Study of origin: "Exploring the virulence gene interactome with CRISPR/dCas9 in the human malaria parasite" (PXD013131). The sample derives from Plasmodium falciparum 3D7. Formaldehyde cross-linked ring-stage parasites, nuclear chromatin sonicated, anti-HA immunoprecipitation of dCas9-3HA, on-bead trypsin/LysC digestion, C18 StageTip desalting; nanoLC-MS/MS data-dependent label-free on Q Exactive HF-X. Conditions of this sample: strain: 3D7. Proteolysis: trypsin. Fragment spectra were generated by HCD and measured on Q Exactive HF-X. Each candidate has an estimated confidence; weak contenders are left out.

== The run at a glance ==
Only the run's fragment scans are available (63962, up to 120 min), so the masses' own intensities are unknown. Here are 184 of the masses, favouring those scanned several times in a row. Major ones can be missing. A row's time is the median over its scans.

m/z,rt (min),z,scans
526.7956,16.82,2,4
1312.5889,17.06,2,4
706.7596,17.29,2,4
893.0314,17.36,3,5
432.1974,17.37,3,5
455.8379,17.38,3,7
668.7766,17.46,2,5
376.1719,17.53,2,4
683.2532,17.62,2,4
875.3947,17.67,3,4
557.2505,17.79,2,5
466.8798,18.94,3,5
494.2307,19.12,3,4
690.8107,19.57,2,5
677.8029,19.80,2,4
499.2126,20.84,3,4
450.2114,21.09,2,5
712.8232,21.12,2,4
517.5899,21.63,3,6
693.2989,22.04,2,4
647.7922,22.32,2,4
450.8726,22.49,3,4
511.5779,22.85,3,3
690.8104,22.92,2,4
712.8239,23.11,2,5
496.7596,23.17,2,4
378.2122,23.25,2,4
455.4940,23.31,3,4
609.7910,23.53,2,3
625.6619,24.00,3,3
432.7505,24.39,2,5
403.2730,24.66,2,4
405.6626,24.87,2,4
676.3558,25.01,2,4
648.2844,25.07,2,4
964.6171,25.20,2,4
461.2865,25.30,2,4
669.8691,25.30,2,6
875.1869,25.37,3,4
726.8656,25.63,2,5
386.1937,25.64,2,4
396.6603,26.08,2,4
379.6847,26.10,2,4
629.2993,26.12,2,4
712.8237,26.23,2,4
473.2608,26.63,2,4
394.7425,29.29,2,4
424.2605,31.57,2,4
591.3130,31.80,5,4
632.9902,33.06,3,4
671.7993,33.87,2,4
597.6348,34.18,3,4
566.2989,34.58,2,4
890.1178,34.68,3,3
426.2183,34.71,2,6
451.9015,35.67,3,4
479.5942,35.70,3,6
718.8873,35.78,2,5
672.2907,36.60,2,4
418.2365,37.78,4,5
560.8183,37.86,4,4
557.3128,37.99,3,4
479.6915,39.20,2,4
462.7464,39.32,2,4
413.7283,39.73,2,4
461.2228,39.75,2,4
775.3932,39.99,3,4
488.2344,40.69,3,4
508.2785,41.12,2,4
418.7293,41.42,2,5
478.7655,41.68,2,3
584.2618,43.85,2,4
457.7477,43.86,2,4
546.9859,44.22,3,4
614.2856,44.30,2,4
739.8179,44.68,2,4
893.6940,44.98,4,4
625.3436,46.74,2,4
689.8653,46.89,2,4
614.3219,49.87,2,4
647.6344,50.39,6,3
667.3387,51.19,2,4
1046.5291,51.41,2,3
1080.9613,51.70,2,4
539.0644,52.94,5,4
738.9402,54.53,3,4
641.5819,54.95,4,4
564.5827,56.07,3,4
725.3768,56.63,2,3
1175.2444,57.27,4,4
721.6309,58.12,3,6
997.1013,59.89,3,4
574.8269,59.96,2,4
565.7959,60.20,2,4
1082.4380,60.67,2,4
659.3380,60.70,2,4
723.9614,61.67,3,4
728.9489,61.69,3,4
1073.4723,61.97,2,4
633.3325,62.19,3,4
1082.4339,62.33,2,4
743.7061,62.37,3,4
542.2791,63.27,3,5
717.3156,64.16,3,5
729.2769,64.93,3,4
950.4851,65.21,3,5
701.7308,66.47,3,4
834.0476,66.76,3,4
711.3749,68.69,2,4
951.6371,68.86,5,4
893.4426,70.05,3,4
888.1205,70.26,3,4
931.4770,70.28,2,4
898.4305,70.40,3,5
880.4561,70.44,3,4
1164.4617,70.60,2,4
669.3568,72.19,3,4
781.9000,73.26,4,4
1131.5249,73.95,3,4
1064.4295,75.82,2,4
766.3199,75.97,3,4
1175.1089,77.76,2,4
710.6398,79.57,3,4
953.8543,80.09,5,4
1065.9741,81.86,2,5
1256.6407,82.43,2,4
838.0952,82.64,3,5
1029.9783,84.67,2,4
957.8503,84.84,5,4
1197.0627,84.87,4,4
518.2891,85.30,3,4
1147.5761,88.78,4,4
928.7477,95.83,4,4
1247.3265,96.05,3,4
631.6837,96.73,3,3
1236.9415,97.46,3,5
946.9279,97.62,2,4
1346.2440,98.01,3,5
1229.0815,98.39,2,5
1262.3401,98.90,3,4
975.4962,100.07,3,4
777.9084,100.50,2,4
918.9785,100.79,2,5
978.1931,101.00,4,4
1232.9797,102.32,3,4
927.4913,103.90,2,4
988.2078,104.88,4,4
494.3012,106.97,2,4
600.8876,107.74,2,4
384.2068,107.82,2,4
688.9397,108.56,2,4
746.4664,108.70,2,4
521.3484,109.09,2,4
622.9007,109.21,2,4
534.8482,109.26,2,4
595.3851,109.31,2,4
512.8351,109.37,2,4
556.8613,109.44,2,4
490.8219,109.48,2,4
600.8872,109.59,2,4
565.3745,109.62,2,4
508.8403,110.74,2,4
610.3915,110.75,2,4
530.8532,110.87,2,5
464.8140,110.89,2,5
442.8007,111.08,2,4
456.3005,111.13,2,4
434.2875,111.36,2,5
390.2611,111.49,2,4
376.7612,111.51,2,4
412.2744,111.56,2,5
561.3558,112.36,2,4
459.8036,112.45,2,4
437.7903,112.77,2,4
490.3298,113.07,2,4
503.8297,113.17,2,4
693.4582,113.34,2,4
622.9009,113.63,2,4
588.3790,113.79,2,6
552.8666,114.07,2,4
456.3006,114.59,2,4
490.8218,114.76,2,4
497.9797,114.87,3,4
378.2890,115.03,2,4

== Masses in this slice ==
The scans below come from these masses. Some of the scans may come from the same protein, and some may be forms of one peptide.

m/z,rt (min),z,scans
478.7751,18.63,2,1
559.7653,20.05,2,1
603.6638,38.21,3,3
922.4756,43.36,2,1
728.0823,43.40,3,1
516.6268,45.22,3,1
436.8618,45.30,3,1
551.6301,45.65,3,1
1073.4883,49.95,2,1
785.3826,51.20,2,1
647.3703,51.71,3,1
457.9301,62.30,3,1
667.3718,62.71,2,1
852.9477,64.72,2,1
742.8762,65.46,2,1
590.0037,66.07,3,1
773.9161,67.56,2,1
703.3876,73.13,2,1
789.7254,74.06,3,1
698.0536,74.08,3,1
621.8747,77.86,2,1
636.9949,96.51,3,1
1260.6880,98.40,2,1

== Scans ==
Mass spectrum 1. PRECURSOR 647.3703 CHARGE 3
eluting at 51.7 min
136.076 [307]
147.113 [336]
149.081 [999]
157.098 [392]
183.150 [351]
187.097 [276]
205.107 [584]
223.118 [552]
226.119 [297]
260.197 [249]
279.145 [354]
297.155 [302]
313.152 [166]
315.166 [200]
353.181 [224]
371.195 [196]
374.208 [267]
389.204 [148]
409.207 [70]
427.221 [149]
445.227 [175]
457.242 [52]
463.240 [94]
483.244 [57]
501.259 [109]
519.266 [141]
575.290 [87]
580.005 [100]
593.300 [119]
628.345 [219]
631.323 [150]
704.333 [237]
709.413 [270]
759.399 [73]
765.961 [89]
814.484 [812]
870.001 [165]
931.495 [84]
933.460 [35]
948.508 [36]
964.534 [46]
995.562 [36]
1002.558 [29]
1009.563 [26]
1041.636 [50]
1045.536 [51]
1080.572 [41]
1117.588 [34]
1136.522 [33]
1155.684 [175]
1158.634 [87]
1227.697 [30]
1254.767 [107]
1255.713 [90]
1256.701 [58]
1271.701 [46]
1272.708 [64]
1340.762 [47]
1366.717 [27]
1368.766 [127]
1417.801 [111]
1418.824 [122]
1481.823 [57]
Annotation:
  814.484 y14++
  157.098 a2
  147.113 y1
  136.076 imm(Y)
  709.413 y12++
  374.208 internal-PIY
  260.197 y2
  1155.684 y10
  313.152 b3
  870.001 y15-NH3++
  1417.801 y12
  1254.767 y11
  765.961 y13++
  1041.636 y9
Suggested sequence: SPQPIYVNSTRPNIIIK - confident
Source protein: Pv-fam-g protein (PF3D7_1455300, Q8IKS5)

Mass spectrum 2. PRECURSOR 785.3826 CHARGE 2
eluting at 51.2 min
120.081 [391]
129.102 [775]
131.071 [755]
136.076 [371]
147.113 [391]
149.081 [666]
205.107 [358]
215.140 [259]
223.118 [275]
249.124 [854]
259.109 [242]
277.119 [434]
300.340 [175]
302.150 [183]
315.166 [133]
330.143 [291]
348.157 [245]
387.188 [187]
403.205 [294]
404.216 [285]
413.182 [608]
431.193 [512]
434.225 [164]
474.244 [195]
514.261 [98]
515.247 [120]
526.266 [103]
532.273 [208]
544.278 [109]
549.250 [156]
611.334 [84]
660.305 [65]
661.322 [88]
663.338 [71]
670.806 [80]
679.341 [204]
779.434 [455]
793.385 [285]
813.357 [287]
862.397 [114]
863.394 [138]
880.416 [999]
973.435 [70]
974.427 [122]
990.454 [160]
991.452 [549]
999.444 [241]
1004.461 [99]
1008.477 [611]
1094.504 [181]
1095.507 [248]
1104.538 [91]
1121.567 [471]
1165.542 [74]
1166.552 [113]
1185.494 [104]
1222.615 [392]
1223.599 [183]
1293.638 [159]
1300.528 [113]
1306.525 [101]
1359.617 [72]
Annotation:
  880.416 y7
  249.124 a2
  129.102 y1-H2O
  1008.477 y8
  991.452 y8-NH3
  431.193 b4-H2O
  1121.567 y9
  277.119 b2
  1222.615 y10
  120.081 imm(F)
  147.113 y1
  330.143 b3-H2O
  404.216 y3
  793.385 y6
  215.140 internal-TL
  348.157 b3
  259.109 b2-H2O
  532.273 y4
  679.341 y5
  387.188 y3-NH3
  990.454 y8-H2O
  1293.638 y11
  863.394 y7-NH3
  515.247 y4-NH3
  862.397 y7-H2O
  1166.552 b10
  544.278 b5-H2O
  514.261 y4-H2O
  1104.538 y9-NH3
Suggested sequence: EFATLQSNFQQEK - confident
Source protein: Filament assembling protein, putative (PF3D7_0803200, Q8IAN2)

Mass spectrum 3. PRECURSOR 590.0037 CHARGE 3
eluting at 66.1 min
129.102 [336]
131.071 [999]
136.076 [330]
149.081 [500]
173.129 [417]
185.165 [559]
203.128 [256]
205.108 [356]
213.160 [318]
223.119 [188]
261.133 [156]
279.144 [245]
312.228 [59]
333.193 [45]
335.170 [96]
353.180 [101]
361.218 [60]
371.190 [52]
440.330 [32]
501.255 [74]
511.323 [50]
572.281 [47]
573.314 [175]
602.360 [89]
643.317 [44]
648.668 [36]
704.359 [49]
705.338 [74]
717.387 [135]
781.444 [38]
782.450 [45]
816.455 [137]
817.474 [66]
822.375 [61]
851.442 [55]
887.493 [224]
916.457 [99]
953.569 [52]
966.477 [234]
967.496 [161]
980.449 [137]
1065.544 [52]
Annotation:
  185.165 a2
  213.160 b2
  887.493 y8
  816.455 y7
  717.387 y6
  602.360 y5
  361.218 y3
  312.228 b3
Suggested sequence: VLVTAPSNVAVDQLSVR - confident
Source protein: Regulator of nonsense transcripts 1, putative (PF3D7_1005500, A0A143ZY29)

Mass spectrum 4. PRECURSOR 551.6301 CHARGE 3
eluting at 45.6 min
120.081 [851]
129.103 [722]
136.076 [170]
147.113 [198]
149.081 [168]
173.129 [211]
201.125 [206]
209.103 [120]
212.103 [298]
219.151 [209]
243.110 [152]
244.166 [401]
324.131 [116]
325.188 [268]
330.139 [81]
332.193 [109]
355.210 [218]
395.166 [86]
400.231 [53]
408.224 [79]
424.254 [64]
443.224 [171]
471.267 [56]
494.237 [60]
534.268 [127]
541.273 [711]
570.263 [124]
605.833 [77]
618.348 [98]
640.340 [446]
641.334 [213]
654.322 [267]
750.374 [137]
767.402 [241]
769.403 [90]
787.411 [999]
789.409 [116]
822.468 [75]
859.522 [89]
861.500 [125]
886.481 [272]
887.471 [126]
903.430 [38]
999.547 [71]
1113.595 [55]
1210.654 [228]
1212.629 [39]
Annotation:
  787.411 y7
  120.081 imm(F)
  129.103 y1-H2O
  541.273 y5
  640.340 y6
  212.103 internal-PN
  886.481 y8
  325.188 internal-PNL
  654.322 b6
  767.402 b7
  1210.654 y11
  355.210 y3
  173.129 a2
  201.125 b2
  147.113 y1
  443.224 b4
  243.110 internal-NQ
  750.374 b7-NH3
  209.103 internal-HA
  324.131 internal-GEH
  769.403 y7-H2O
  395.166 internal-GEHA
  330.139 internal-SNQ
  605.833 y11++
  999.547 y9
  424.254 internal-PNLV
  1113.595 y10
Suggested sequence: LSNQPNLVFVGEHAK - confident
Source protein: GTP-binding nuclear protein Ran (P38545)

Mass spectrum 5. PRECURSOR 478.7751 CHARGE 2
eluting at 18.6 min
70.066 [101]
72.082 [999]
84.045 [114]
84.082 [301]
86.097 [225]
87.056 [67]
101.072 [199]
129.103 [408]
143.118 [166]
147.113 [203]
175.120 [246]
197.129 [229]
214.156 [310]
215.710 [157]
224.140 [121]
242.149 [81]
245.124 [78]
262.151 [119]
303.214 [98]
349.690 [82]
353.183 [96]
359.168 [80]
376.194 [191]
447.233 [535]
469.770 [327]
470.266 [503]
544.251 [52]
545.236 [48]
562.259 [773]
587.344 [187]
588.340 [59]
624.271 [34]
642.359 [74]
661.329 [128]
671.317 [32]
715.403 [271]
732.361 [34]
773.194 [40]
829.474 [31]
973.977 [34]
Annotation:
  470.266 parent-NH3++
  129.103 y1-H2O
  469.770 parent-H2O++
  214.156 a2
  84.082 imm(K-NH3)
  715.403 y5
  86.097 imm(L/I)
  147.113 y1
  101.072 a1
  587.344 y4
  224.140 b2-H2O
  84.045 imm(Q-NH3)
  303.214 y2
  353.183 b3-NH3
  349.690 y5-NH3++
  242.149 b2
Suggested sequence: QIQFHRK - probable
Source protein: GTP-binding nuclear protein Ran (P38545)

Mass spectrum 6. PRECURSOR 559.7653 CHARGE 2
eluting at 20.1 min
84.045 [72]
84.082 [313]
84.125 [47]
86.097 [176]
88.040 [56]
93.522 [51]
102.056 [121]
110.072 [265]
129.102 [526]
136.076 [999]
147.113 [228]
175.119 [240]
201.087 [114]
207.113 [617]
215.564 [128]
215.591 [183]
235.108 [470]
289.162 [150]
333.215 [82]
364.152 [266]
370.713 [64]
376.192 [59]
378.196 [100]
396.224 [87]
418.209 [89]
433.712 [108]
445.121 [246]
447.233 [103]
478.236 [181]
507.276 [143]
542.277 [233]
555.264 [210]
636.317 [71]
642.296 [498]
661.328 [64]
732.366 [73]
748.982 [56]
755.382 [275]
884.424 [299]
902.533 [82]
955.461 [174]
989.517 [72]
Annotation:
  136.076 imm(Y)
  207.113 a2
  642.296 y5
  235.108 b2
  884.424 y7
  755.382 y6
  364.152 b3
  110.072 imm(H)
  175.119 y1
  555.264 y4
  478.236 y8++
  86.097 imm(L/I)
  955.461 y8
  289.162 y2
  102.056 imm(E)
  201.087 internal-AE
  433.712 y7-H2O++
  378.196 y6++
  418.209 y3
  84.045 imm(E-H2O)
Suggested sequence: YAELSHENR - confident
Source protein: Rhoptry neck protein 2 (PF3D7_1452000, Q8IKV6)

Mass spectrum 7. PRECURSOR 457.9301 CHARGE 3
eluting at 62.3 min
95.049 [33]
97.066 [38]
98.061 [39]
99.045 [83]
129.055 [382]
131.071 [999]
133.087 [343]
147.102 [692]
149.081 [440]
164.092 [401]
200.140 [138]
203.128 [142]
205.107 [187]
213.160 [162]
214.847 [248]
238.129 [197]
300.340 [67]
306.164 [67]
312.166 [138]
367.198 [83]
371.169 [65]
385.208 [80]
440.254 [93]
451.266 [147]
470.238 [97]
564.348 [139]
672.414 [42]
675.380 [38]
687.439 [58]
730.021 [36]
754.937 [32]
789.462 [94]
Annotation:
  451.266 y3
  564.348 y4
  470.238 b4
  789.462 y6
  371.169 b3
  675.380 y5-NH3
Suggested sequence: NQQVLPQLYIR - probable
Source protein: Pv-fam-g protein (PF3D7_1455300, Q8IKS5)

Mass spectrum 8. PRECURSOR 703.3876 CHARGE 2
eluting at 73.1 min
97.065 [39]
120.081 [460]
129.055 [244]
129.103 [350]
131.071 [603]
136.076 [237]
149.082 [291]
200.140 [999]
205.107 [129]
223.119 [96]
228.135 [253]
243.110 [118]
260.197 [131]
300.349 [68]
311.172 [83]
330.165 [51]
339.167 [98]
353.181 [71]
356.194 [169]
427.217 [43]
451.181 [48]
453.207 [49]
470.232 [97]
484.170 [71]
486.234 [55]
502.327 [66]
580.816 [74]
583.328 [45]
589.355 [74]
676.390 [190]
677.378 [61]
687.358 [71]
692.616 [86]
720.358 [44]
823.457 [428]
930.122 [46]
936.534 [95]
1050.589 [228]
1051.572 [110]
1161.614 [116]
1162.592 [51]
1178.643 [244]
Annotation:
  200.140 a2
  120.081 imm(F)
  823.457 y7
  129.103 y1-H2O
  228.135 b2
  1178.643 y10
  1050.589 y9
  676.390 y6
  356.194 b3
  260.197 y2
  243.110 internal-QN
  1161.614 y10-NH3
  339.167 b3-NH3
  470.232 b4
  936.534 y8
  580.816 y10-H2O++
  589.355 y5
  502.327 y4
  330.165 internal-SEI
  453.207 b4-NH3
  451.181 internal-FSSE
  583.328 b5
Suggested sequence: NIQNIFSSEILK - confident
Source protein: Filament assembling protein, putative (PF3D7_0803200, Q8IAN2)

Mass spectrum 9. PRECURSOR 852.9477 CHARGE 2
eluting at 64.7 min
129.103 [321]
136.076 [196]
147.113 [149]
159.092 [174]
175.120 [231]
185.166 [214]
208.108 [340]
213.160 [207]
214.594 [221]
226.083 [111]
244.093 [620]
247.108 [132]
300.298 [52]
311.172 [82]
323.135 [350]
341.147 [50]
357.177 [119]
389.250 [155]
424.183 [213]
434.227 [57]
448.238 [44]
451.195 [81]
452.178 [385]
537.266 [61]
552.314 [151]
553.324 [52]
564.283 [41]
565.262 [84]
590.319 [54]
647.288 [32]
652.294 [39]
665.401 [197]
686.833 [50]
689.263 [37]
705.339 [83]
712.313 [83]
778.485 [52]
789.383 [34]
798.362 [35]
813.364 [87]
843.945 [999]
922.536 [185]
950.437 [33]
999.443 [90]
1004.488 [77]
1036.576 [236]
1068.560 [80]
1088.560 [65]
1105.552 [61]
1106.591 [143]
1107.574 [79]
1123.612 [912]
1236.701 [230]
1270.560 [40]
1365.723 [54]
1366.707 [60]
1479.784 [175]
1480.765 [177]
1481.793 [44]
Annotation:
  843.945 parent-H2O++
  1123.612 y10
  244.093 internal-NE
  452.178 b4-NH3
  323.135 b3-NH3
  208.108 b2-H2O
  1036.576 y9
  175.120 y1
  1236.701 y11
  665.401 y5
  136.076 imm(Y)
  922.536 y8
  1479.784 y13
  389.250 y3
  552.314 y4
  1106.591 y10-NH3
  357.177 internal-NEI
  226.083 internal-NE-H2O
  565.262 b5-NH3
  451.195 b4-H2O
  1365.723 y12
  778.485 y6
  341.147 internal-PNE
  564.283 b5-H2O
  652.294 b6-NH3
Suggested sequence: QPNEISNGSILYTLR - confident
Source protein: Pv-fam-g protein (PF3D7_1455300, Q8IKS5)

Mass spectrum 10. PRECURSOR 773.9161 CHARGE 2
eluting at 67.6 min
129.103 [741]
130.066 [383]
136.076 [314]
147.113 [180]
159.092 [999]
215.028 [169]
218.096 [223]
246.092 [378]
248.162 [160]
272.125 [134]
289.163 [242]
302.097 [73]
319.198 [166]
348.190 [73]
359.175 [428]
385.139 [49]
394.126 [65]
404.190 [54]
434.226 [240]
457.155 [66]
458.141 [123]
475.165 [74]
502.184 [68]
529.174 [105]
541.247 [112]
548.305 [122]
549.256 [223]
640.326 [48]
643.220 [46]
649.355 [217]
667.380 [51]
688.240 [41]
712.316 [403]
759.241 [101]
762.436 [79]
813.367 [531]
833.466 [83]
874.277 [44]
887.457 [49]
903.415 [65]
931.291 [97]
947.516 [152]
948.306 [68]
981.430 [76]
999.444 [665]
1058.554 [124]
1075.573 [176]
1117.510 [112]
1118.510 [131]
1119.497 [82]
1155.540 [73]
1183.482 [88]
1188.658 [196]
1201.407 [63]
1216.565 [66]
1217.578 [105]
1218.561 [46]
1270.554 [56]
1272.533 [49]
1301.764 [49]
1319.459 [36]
Annotation:
  129.103 y1-H2O
  359.175 b3
  246.092 b2
  218.096 a2
  649.355 y6
  1188.658 y11
  147.113 y1
  1075.573 y10
  947.516 y9
  1058.554 y10-NH3
  548.305 y5
  833.466 y8
  762.436 y7
  348.190 y3
Suggested sequence: NMLIQNAITSLNSK - confident
Source protein: T-complex protein 1 subunit delta (PF3D7_1357800, C0H5I7)

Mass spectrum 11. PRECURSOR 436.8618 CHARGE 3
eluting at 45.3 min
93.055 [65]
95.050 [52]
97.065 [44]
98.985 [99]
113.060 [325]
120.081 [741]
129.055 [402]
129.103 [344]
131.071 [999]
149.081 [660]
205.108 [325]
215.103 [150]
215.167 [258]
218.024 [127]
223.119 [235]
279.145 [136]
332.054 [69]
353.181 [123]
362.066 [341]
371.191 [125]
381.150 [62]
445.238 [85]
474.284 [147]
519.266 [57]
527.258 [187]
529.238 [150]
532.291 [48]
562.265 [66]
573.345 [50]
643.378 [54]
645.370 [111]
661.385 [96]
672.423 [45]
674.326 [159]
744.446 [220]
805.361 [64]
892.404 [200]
Annotation:
  120.081 imm(F)
  129.103 y1-H2O
  892.404 y8
  527.258 y5
  674.326 y6
  215.103 b2
  805.361 y7
  381.150 internal-GGHE
Suggested sequence: VDAMSMFGGHEK - probable
Source protein: DNA repair protein RAD51 homolog (PF3D7_1107400, Q8IIS8)

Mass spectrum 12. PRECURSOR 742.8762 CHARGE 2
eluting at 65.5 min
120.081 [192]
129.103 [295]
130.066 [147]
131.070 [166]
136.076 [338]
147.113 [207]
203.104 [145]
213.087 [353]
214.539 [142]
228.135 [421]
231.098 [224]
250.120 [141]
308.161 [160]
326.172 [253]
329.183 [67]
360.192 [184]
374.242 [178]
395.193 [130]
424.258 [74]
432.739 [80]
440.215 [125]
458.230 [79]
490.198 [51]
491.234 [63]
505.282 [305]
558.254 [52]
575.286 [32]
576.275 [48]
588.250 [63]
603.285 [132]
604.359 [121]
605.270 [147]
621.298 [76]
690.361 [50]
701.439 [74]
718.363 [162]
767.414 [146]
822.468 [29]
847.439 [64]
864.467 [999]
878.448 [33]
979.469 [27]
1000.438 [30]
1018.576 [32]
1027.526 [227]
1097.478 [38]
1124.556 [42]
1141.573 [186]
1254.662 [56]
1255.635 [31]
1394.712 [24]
Annotation:
  864.467 y7
  228.135 internal-IN
  213.087 b2-H2O
  136.076 imm(Y)
  505.282 y4
  129.103 y1-H2O
  326.172 b3-H2O
  1027.526 y8
  231.098 b2
  147.113 y1
  1141.573 y9
  360.192 internal-PYV
  374.242 y3
  718.363 internal-PYVMNI
  767.414 y6
  203.104 a2
  603.285 b5-H2O
  440.215 b4-H2O
  604.359 y5
  432.739 y7++
  458.230 b4
  621.298 b5
  329.183 internal-TIN
  847.439 y7-NH3
  491.234 internal-PYVM
  1254.662 y10
  1124.556 y9-NH3
Suggested sequence: ETINYPYVMNIK - confident
Source protein: Pv-fam-g protein (PF3D7_1455300, Q8IKS5)

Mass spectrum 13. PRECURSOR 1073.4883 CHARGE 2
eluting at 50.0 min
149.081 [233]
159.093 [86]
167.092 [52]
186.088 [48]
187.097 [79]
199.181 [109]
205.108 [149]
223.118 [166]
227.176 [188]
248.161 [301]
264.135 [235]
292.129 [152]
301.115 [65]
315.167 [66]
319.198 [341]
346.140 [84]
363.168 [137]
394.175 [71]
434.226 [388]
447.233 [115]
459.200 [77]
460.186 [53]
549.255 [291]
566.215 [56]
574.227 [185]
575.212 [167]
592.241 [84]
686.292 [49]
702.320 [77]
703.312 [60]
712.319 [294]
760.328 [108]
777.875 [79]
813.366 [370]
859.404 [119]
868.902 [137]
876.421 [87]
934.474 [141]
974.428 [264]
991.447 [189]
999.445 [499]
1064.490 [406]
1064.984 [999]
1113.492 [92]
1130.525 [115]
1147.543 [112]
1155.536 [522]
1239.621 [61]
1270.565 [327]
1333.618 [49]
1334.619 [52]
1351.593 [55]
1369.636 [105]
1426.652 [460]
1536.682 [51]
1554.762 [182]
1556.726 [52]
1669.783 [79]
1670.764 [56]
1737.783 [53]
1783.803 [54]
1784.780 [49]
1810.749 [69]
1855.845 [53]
Annotation:
  1064.984 parent-NH3++
  1155.536 y10
  999.445 y8
  1426.652 y13
  1064.490 parent-H2O++
  434.226 y4
  813.366 y7
  319.198 y3
  1270.565 y11
  248.161 y2
  712.319 y6
  549.255 y5
  974.428 b9-NH3
  264.135 a2
  991.447 b9
  574.227 b5-H2O
  1554.762 y14
  575.212 b5-NH3
  292.129 b2
  363.168 b3
  859.404 b8-NH3
  1130.525 b11-NH3
  1147.543 b11
  760.328 b7-NH3
  1369.636 y12
  876.421 b8
  159.093 imm(W)
  346.140 b3-NH3
  592.241 b5
  777.875 y14++
  1669.783 y15
  702.320 b6-H2O
  459.200 b4-H2O
  1810.749 b16-NH3
  301.115 internal-AND
  703.312 b6-NH3
  1783.803 y16
  460.186 b4-NH3
  1334.619 b12 isotope
  1333.618 b12
  186.088 internal-AN
Suggested sequence: QYANDKGVDGVWTYDDATK - likely

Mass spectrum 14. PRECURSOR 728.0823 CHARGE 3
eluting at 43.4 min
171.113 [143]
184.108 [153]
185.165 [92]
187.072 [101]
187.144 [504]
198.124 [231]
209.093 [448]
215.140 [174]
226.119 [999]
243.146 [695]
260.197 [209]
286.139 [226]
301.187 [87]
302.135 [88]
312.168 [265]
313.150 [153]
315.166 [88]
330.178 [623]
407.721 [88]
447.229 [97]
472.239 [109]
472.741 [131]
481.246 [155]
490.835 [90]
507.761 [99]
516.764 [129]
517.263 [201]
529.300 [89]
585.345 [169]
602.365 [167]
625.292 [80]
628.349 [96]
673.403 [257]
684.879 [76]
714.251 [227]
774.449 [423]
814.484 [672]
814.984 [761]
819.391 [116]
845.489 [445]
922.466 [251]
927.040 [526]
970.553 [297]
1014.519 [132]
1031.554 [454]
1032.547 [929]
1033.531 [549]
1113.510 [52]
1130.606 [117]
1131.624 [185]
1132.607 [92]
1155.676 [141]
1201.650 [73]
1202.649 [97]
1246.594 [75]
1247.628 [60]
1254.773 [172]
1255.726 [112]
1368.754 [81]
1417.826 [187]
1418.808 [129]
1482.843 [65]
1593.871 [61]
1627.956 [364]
Against scan 1, the neutral mass is about 242.14 Da heavier. Shared peaks include that scan's y2, y10, y12 and y14++.
Annotation:
  226.119 b2-NH3
  814.984 y14++ isotope
  243.146 b2
  814.484 y14++
  330.178 b3
  927.040 y16++
  187.144 y3++
  1627.956 y14
  970.553 y17++
  312.168 b3-H2O
  260.197 y2
  1417.826 y12
  313.150 b3-NH3
  1155.676 y10
Suggested sequence: NKSPQPIYVNSTRPNIIIK - probable
Source protein: Pv-fam-g protein (PF3D7_1455300, Q8IKS5)

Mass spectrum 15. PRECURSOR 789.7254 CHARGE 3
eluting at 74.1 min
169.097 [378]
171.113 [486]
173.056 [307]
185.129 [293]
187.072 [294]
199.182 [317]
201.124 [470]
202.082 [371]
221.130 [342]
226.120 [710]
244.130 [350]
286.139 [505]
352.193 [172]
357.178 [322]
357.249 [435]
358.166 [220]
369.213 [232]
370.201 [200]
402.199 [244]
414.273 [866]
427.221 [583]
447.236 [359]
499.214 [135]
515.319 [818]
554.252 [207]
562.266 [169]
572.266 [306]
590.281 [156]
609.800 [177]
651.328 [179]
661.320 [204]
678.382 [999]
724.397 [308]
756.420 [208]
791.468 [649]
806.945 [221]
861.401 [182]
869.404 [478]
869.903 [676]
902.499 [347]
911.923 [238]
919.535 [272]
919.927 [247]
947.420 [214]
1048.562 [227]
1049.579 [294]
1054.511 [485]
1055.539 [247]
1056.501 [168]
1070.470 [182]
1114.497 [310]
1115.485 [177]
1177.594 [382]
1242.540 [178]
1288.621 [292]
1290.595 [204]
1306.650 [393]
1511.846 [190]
Annotation:
  678.382 y6
  414.273 y4
  515.319 y5
  791.468 y7
  201.124 b2
  357.249 y3
  1306.650 y11
  1177.594 y10
  902.499 y8-NH3
  572.266 b6-H2O
  1288.621 y11-H2O
  919.535 y8
  402.199 b4
  369.213 internal-TGPL
  1048.562 y9
  947.420 b9
  590.281 b6
Suggested sequence: ISNSSTIDEIEEEQLYTGPLK selected as M+1 - confident
Source protein: DNA repair protein RAD51 homolog (PF3D7_1107400, Q8IIS8)

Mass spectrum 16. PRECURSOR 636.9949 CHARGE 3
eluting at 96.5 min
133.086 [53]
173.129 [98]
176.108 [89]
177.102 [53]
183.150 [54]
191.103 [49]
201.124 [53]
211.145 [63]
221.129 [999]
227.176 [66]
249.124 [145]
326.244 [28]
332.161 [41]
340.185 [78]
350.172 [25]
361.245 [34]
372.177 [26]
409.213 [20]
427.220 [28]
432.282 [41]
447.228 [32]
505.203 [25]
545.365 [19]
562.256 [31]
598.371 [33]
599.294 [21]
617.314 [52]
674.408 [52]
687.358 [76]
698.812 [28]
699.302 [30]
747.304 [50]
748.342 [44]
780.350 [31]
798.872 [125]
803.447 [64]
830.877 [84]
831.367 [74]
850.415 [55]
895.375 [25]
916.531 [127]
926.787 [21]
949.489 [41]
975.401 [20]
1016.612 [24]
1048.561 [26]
Annotation:
  916.531 y8
  803.447 y7
  674.408 y6
  747.304 b6
  432.282 y4
  361.245 y3
  505.203 b4
  545.365 y5
Suggested sequence: NENFQNFVLEEIATIK - probable
Source protein: Filament assembling protein, putative (PF3D7_0803200, Q8IAN2)

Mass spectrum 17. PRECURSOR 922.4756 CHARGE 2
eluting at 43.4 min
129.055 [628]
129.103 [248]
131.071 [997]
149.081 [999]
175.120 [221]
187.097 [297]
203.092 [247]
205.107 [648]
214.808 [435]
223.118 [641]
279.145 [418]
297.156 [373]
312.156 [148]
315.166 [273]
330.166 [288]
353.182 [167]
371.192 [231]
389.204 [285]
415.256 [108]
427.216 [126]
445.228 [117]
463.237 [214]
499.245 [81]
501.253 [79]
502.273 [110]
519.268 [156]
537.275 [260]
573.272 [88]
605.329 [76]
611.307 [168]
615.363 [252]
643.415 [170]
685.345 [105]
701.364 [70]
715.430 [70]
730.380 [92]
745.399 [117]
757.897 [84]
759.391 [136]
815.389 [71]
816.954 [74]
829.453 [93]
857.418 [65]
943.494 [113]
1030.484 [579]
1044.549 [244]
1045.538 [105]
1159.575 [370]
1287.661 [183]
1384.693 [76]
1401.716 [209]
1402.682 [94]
Annotation:
  297.156 internal-TNV-H2O
  1159.575 y10
  330.166 b3
  315.166 internal-TNV
  615.363 y5
  1044.549 y9
  175.120 y1
  1401.716 y12
  1287.661 y11
  312.156 b3-H2O
  943.494 y8
  502.273 y4
  829.453 y7
  730.380 y6
  757.897 y13++
  499.245 b9-H2O++
  1384.693 y12-NH3
  701.364 y12++
  857.418 y15-NH3++
Suggested sequence: ITDINKDTNVDLNNVR - confident
Source protein: T-complex protein 1 subunit delta (PF3D7_1357800, C0H5I7)

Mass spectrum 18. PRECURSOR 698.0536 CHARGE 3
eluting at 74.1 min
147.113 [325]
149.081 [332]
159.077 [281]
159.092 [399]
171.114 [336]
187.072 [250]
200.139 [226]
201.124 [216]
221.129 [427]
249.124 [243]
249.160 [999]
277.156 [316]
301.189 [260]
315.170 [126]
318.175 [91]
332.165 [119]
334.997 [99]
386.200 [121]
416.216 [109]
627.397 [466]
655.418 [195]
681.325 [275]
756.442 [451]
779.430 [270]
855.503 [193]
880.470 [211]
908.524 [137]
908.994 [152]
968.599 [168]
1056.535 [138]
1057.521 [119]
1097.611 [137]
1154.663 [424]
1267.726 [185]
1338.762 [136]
Annotation:
  249.160 a2
  627.397 y5
  756.442 y6
  1154.663 y10
  171.114 internal-LG
  147.113 y1
  277.156 b2
  159.077 internal-GE-CO
  187.072 internal-GE
  201.124 internal-SL
  855.503 y7
  1267.726 y11
  968.599 y8
  1097.611 y9
  1338.762 y12
Suggested sequence: LYYNSLALGELVEPIRNK - confident
Source protein: Rhoptry neck protein 2 (PF3D7_1452000, Q8IKV6)

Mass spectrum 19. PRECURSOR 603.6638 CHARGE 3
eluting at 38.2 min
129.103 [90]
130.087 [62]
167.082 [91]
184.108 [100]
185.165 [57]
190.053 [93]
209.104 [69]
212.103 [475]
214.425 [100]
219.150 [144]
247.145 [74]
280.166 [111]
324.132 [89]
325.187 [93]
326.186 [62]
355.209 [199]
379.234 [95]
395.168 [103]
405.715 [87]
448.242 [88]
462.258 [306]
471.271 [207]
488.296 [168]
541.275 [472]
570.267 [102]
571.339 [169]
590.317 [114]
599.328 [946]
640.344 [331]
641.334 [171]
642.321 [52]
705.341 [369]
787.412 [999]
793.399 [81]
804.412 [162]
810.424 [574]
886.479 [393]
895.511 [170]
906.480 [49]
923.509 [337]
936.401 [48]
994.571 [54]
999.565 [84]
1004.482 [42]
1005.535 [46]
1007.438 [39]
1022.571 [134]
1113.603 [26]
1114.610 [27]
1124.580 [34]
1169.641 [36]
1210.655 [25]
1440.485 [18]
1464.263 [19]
Against scan 4, this peptide measures about 156.10 Da heavier. The peaks in common include that scan's y3, y5, y6, y7, y8, y9, y10 and y11. Shifted by that mass: scan 4's b4 to 599.328 (b5 here), b6 to 810.424 (b7 here), b7 to 923.509 (b8 here).
Annotation:
  787.412 y7
  599.328 b5
  810.424 b7
  212.103 internal-PN
  541.275 y5
  886.479 y8
  923.509 b8
  640.344 y6
  462.258 b8++
  471.271 b4
  355.209 y3
  895.511 a8
  219.150 internal-VF-CO
  1022.571 b9
  395.168 internal-GEHA
  184.108 internal-PN-CO
  325.187 internal-PNL
  129.103 y1-H2O
  324.132 internal-GEH
  405.715 b7++
  999.565 y9
  793.399 b7-NH3
  247.145 internal-VF
  209.104 internal-HA
  130.087 y1-NH3
  906.480 b8-NH3
  1169.641 b10
  1114.610 y10 isotope
  1113.603 y10
  1210.655 y11
Suggested sequence: RLSNQPNLVFVGEHAK - confident
Source protein: GTP-binding nuclear protein Ran (P38545)

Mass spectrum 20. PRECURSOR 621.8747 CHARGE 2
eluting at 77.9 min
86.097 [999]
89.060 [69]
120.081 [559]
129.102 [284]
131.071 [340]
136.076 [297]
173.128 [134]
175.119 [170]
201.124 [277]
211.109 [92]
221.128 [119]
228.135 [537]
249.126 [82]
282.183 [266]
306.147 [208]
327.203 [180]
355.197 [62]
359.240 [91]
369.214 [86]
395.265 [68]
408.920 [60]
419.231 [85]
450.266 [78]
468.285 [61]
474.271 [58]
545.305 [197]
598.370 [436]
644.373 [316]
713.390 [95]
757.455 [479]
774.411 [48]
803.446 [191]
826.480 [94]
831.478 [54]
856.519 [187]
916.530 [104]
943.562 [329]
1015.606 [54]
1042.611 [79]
Annotation:
  86.097 imm(L/I)
  757.455 y7
  943.562 y9
  644.373 y6
  201.124 b2
  282.183 b3-H2O
  545.305 y5
  856.519 y8
  175.119 y1
  173.128 a2
  359.240 y3
  369.214 b4-H2O
  1042.611 y10
  468.285 b5-H2O
  474.271 y4
Suggested sequence: LSVSVLVADAIR - confident
Source protein: ribose-phosphate diphosphokinase (PF3D7_1325100, Q8IE67)

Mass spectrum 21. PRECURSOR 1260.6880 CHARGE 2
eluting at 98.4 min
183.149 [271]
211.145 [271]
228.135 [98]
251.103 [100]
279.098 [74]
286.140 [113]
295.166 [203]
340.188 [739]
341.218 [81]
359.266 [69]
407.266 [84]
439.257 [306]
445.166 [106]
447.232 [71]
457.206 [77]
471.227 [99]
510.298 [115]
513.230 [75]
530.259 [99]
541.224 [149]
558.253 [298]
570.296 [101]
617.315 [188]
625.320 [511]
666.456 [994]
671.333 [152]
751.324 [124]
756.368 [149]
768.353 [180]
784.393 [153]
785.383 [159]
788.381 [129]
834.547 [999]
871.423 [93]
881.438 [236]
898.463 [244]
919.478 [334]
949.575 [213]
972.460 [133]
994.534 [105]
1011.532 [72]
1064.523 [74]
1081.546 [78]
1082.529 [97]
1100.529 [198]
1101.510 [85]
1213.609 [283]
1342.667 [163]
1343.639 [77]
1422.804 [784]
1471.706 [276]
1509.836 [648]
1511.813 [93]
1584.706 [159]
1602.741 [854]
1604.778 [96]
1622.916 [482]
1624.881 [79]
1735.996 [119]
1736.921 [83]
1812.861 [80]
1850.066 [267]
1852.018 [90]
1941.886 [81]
Annotation:
  834.547 y8
  666.456 y6
  1422.804 y13
  1509.836 y14
  1622.916 y15
  558.253 b5
  183.149 internal-PI-CO
  211.145 internal-PI
  1850.066 y17
  898.463 b8
  881.438 b8-NH3
  949.575 y9
  768.353 b7-NH3
  785.383 b7
  671.333 b6
  541.224 b5-NH3
  1735.996 y16
  445.166 b4
  994.534 b9-NH3
  530.259 a5
  228.135 internal-NL
  407.266 internal-PPIV
  341.218 internal-NLI
  1081.546 b10-NH3
  457.206 internal-NDNL
  359.266 y3
Suggested sequence: TNDNLINILSPNYVDPAPPIVLK - confident
Source protein: Pv-fam-g protein (PF3D7_1455300, Q8IKS5)
Probably co-isolated: KIESYYSTQIEEMPLEVADYL, charge 2, m/z 1261.11; its peaks: y2 295.166, b6 784.393, b7 871.423, y8 919.478, b9 1100.529, b10 1213.609, b12 1471.706, b13 1602.741

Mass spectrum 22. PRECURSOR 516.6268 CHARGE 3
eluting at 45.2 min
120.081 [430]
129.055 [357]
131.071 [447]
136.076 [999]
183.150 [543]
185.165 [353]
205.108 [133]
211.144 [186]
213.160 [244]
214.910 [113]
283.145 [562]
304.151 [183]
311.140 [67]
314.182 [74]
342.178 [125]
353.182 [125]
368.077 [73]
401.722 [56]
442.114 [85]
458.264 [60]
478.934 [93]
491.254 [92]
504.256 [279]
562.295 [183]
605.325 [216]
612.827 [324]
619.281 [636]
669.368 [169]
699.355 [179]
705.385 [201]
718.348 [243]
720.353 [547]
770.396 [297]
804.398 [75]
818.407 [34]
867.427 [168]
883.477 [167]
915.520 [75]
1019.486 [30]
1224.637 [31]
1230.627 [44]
Annotation:
  183.150 a2
  612.827 y12++
  770.396 y7
  211.144 b2
  562.295 y5
  699.355 y6
  669.368 y13++
  883.477 y8
  342.178 internal-IGGN
  478.934 y14+++
  491.254 y4
  1224.637 y12
Suggested sequence: IPIGGNIIAHASQTR - confident
Source protein: DNA repair protein RAD51 homolog (PF3D7_1107400, Q8IIS8)
Probably co-isolated: LVHAHFPINSNIVDNNTR, charge 4, m/z 516.02; its peaks: b2 213.160, y4 504.256, y5 619.281, b6 705.385, y6 718.348, b8 915.520

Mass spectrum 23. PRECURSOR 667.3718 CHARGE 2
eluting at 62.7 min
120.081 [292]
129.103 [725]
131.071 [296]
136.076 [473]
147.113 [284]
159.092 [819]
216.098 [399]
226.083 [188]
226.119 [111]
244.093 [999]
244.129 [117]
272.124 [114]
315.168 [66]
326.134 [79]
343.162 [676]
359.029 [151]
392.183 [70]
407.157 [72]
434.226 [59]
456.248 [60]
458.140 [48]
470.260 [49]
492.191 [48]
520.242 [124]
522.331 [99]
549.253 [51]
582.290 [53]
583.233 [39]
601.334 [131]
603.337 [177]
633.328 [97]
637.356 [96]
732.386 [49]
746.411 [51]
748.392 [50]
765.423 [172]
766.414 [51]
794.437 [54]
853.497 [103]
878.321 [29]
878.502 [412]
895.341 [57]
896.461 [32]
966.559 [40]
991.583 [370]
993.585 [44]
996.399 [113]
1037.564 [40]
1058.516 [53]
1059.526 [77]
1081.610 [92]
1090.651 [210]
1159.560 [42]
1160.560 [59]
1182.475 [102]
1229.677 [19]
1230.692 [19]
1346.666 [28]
Annotation:
  244.093 b2
  129.103 y1-H2O
  343.162 b3
  136.076 imm(Y)
  878.502 y7
  216.098 a2
  991.583 y8
  147.113 y1
  1090.651 y9
  226.083 b2-H2O
  765.423 y6
  520.242 internal-IQDY
  522.331 y4
  637.356 y5
  326.134 b3-NH3
  407.157 internal-QDY
  392.183 internal-DYI
  315.168 a3
  456.248 b4
  748.392 y6-NH3
  470.260 internal-IIQD
Suggested sequence: NEVIIQDYIVK - confident
Source protein: Signal peptidase complex subunit 3 (PF3D7_0904400, Q8I3A5)

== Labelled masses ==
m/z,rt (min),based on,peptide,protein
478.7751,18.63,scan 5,QIQFHRK,GTP-binding nuclear protein Ran (P38545)
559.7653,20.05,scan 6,YAELSHENR,Rhoptry neck protein 2 (Q8IKV6)
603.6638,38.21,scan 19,RLSNQPNLVFVGEHAK,GTP-binding nuclear protein Ran (P38545)
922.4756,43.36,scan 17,ITDINKDTNVDLNNVR,T-complex protein 1 subunit delta (C0H5I7)
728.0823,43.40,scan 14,NKSPQPIYVNSTRPNIIIK,Pv-fam-g protein (Q8IKS5)
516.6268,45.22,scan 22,IPIGGNIIAHASQTR,DNA repair protein RAD51 homolog (Q8IIS8)
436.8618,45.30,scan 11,VDAMSMFGGHEK,DNA repair protein RAD51 homolog (Q8IIS8)
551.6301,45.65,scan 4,LSNQPNLVFVGEHAK,GTP-binding nuclear protein Ran (P38545)
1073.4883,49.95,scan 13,QYANDKGVDGVWTYDDATK (uncertain),-
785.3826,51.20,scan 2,EFATLQSNFQQEK,"Filament assembling protein, putative (Q8IAN2)"
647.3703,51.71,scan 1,SPQPIYVNSTRPNIIIK,Pv-fam-g protein (Q8IKS5)
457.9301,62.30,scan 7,NQQVLPQLYIR,Pv-fam-g protein (Q8IKS5)
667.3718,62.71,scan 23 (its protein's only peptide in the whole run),NEVIIQDYIVK,Signal peptidase complex subunit 3 (Q8I3A5) (rests on one peptide)
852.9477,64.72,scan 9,QPNEISNGSILYTLR,Pv-fam-g protein (Q8IKS5)
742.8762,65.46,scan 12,ETINYPYVMNIK,Pv-fam-g protein (Q8IKS5)
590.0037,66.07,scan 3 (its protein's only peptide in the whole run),VLVTAPSNVAVDQLSVR,"Regulator of nonsense transcripts 1, putative (A0A143ZY29) (rests on one peptide)"
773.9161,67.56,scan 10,NMLIQNAITSLNSK,T-complex protein 1 subunit delta (C0H5I7)
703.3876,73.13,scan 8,NIQNIFSSEILK,"Filament assembling protein, putative (Q8IAN2)"
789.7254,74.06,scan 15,ISNSSTIDEIEEEQLYTGPLK selected as M+1,DNA repair protein RAD51 homolog (Q8IIS8)
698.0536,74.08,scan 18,LYYNSLALGELVEPIRNK,Rhoptry neck protein 2 (Q8IKV6)
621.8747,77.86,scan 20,LSVSVLVADAIR,ribose-phosphate diphosphokinase (Q8IE67)
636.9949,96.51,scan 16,NENFQNFVLEEIATIK,"Filament assembling protein, putative (Q8IAN2)"
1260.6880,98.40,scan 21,TNDNLINILSPNYVDPAPPIVLK,Pv-fam-g protein (Q8IKS5)

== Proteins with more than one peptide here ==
- Scans 1, 7, 9, 12, 14 and 21: 6 peptides of Pv-fam-g protein (PF3D7_1455300, Q8IKS5). These scans cover residues 128-142, 168-201, 229-247 and 278-289 of its 610 residues.
- Scans 2, 8 and 16: 3 peptides of Filament assembling protein, putative (PF3D7_0803200, Q8IAN2). These scans cover residues 543-554, 609-621 and 675-690 of its 728 residues.
- Scans 4, 5 and 19: 3 peptides of GTP-binding nuclear protein Ran (P38545). These scans cover residues 134-140 and 166-181 of its 214 residues.
- Scans 6 and 18: 2 peptides of Rhoptry neck protein 2 (PF3D7_1452000, Q8IKV6). These scans cover residues 1077-1094 and 1850-1858 of its 2189 residues.
- Scans 10 and 17: 2 peptides of T-complex protein 1 subunit delta (PF3D7_1357800, C0H5I7). These scans cover residues 150-163 and 183-198 of its 529 residues.
- Scans 11, 15 and 22: 3 peptides of DNA repair protein RAD51 homolog (PF3D7_1107400, Q8IIS8). These scans cover residues 14-34 and 283-309 of its 350 residues.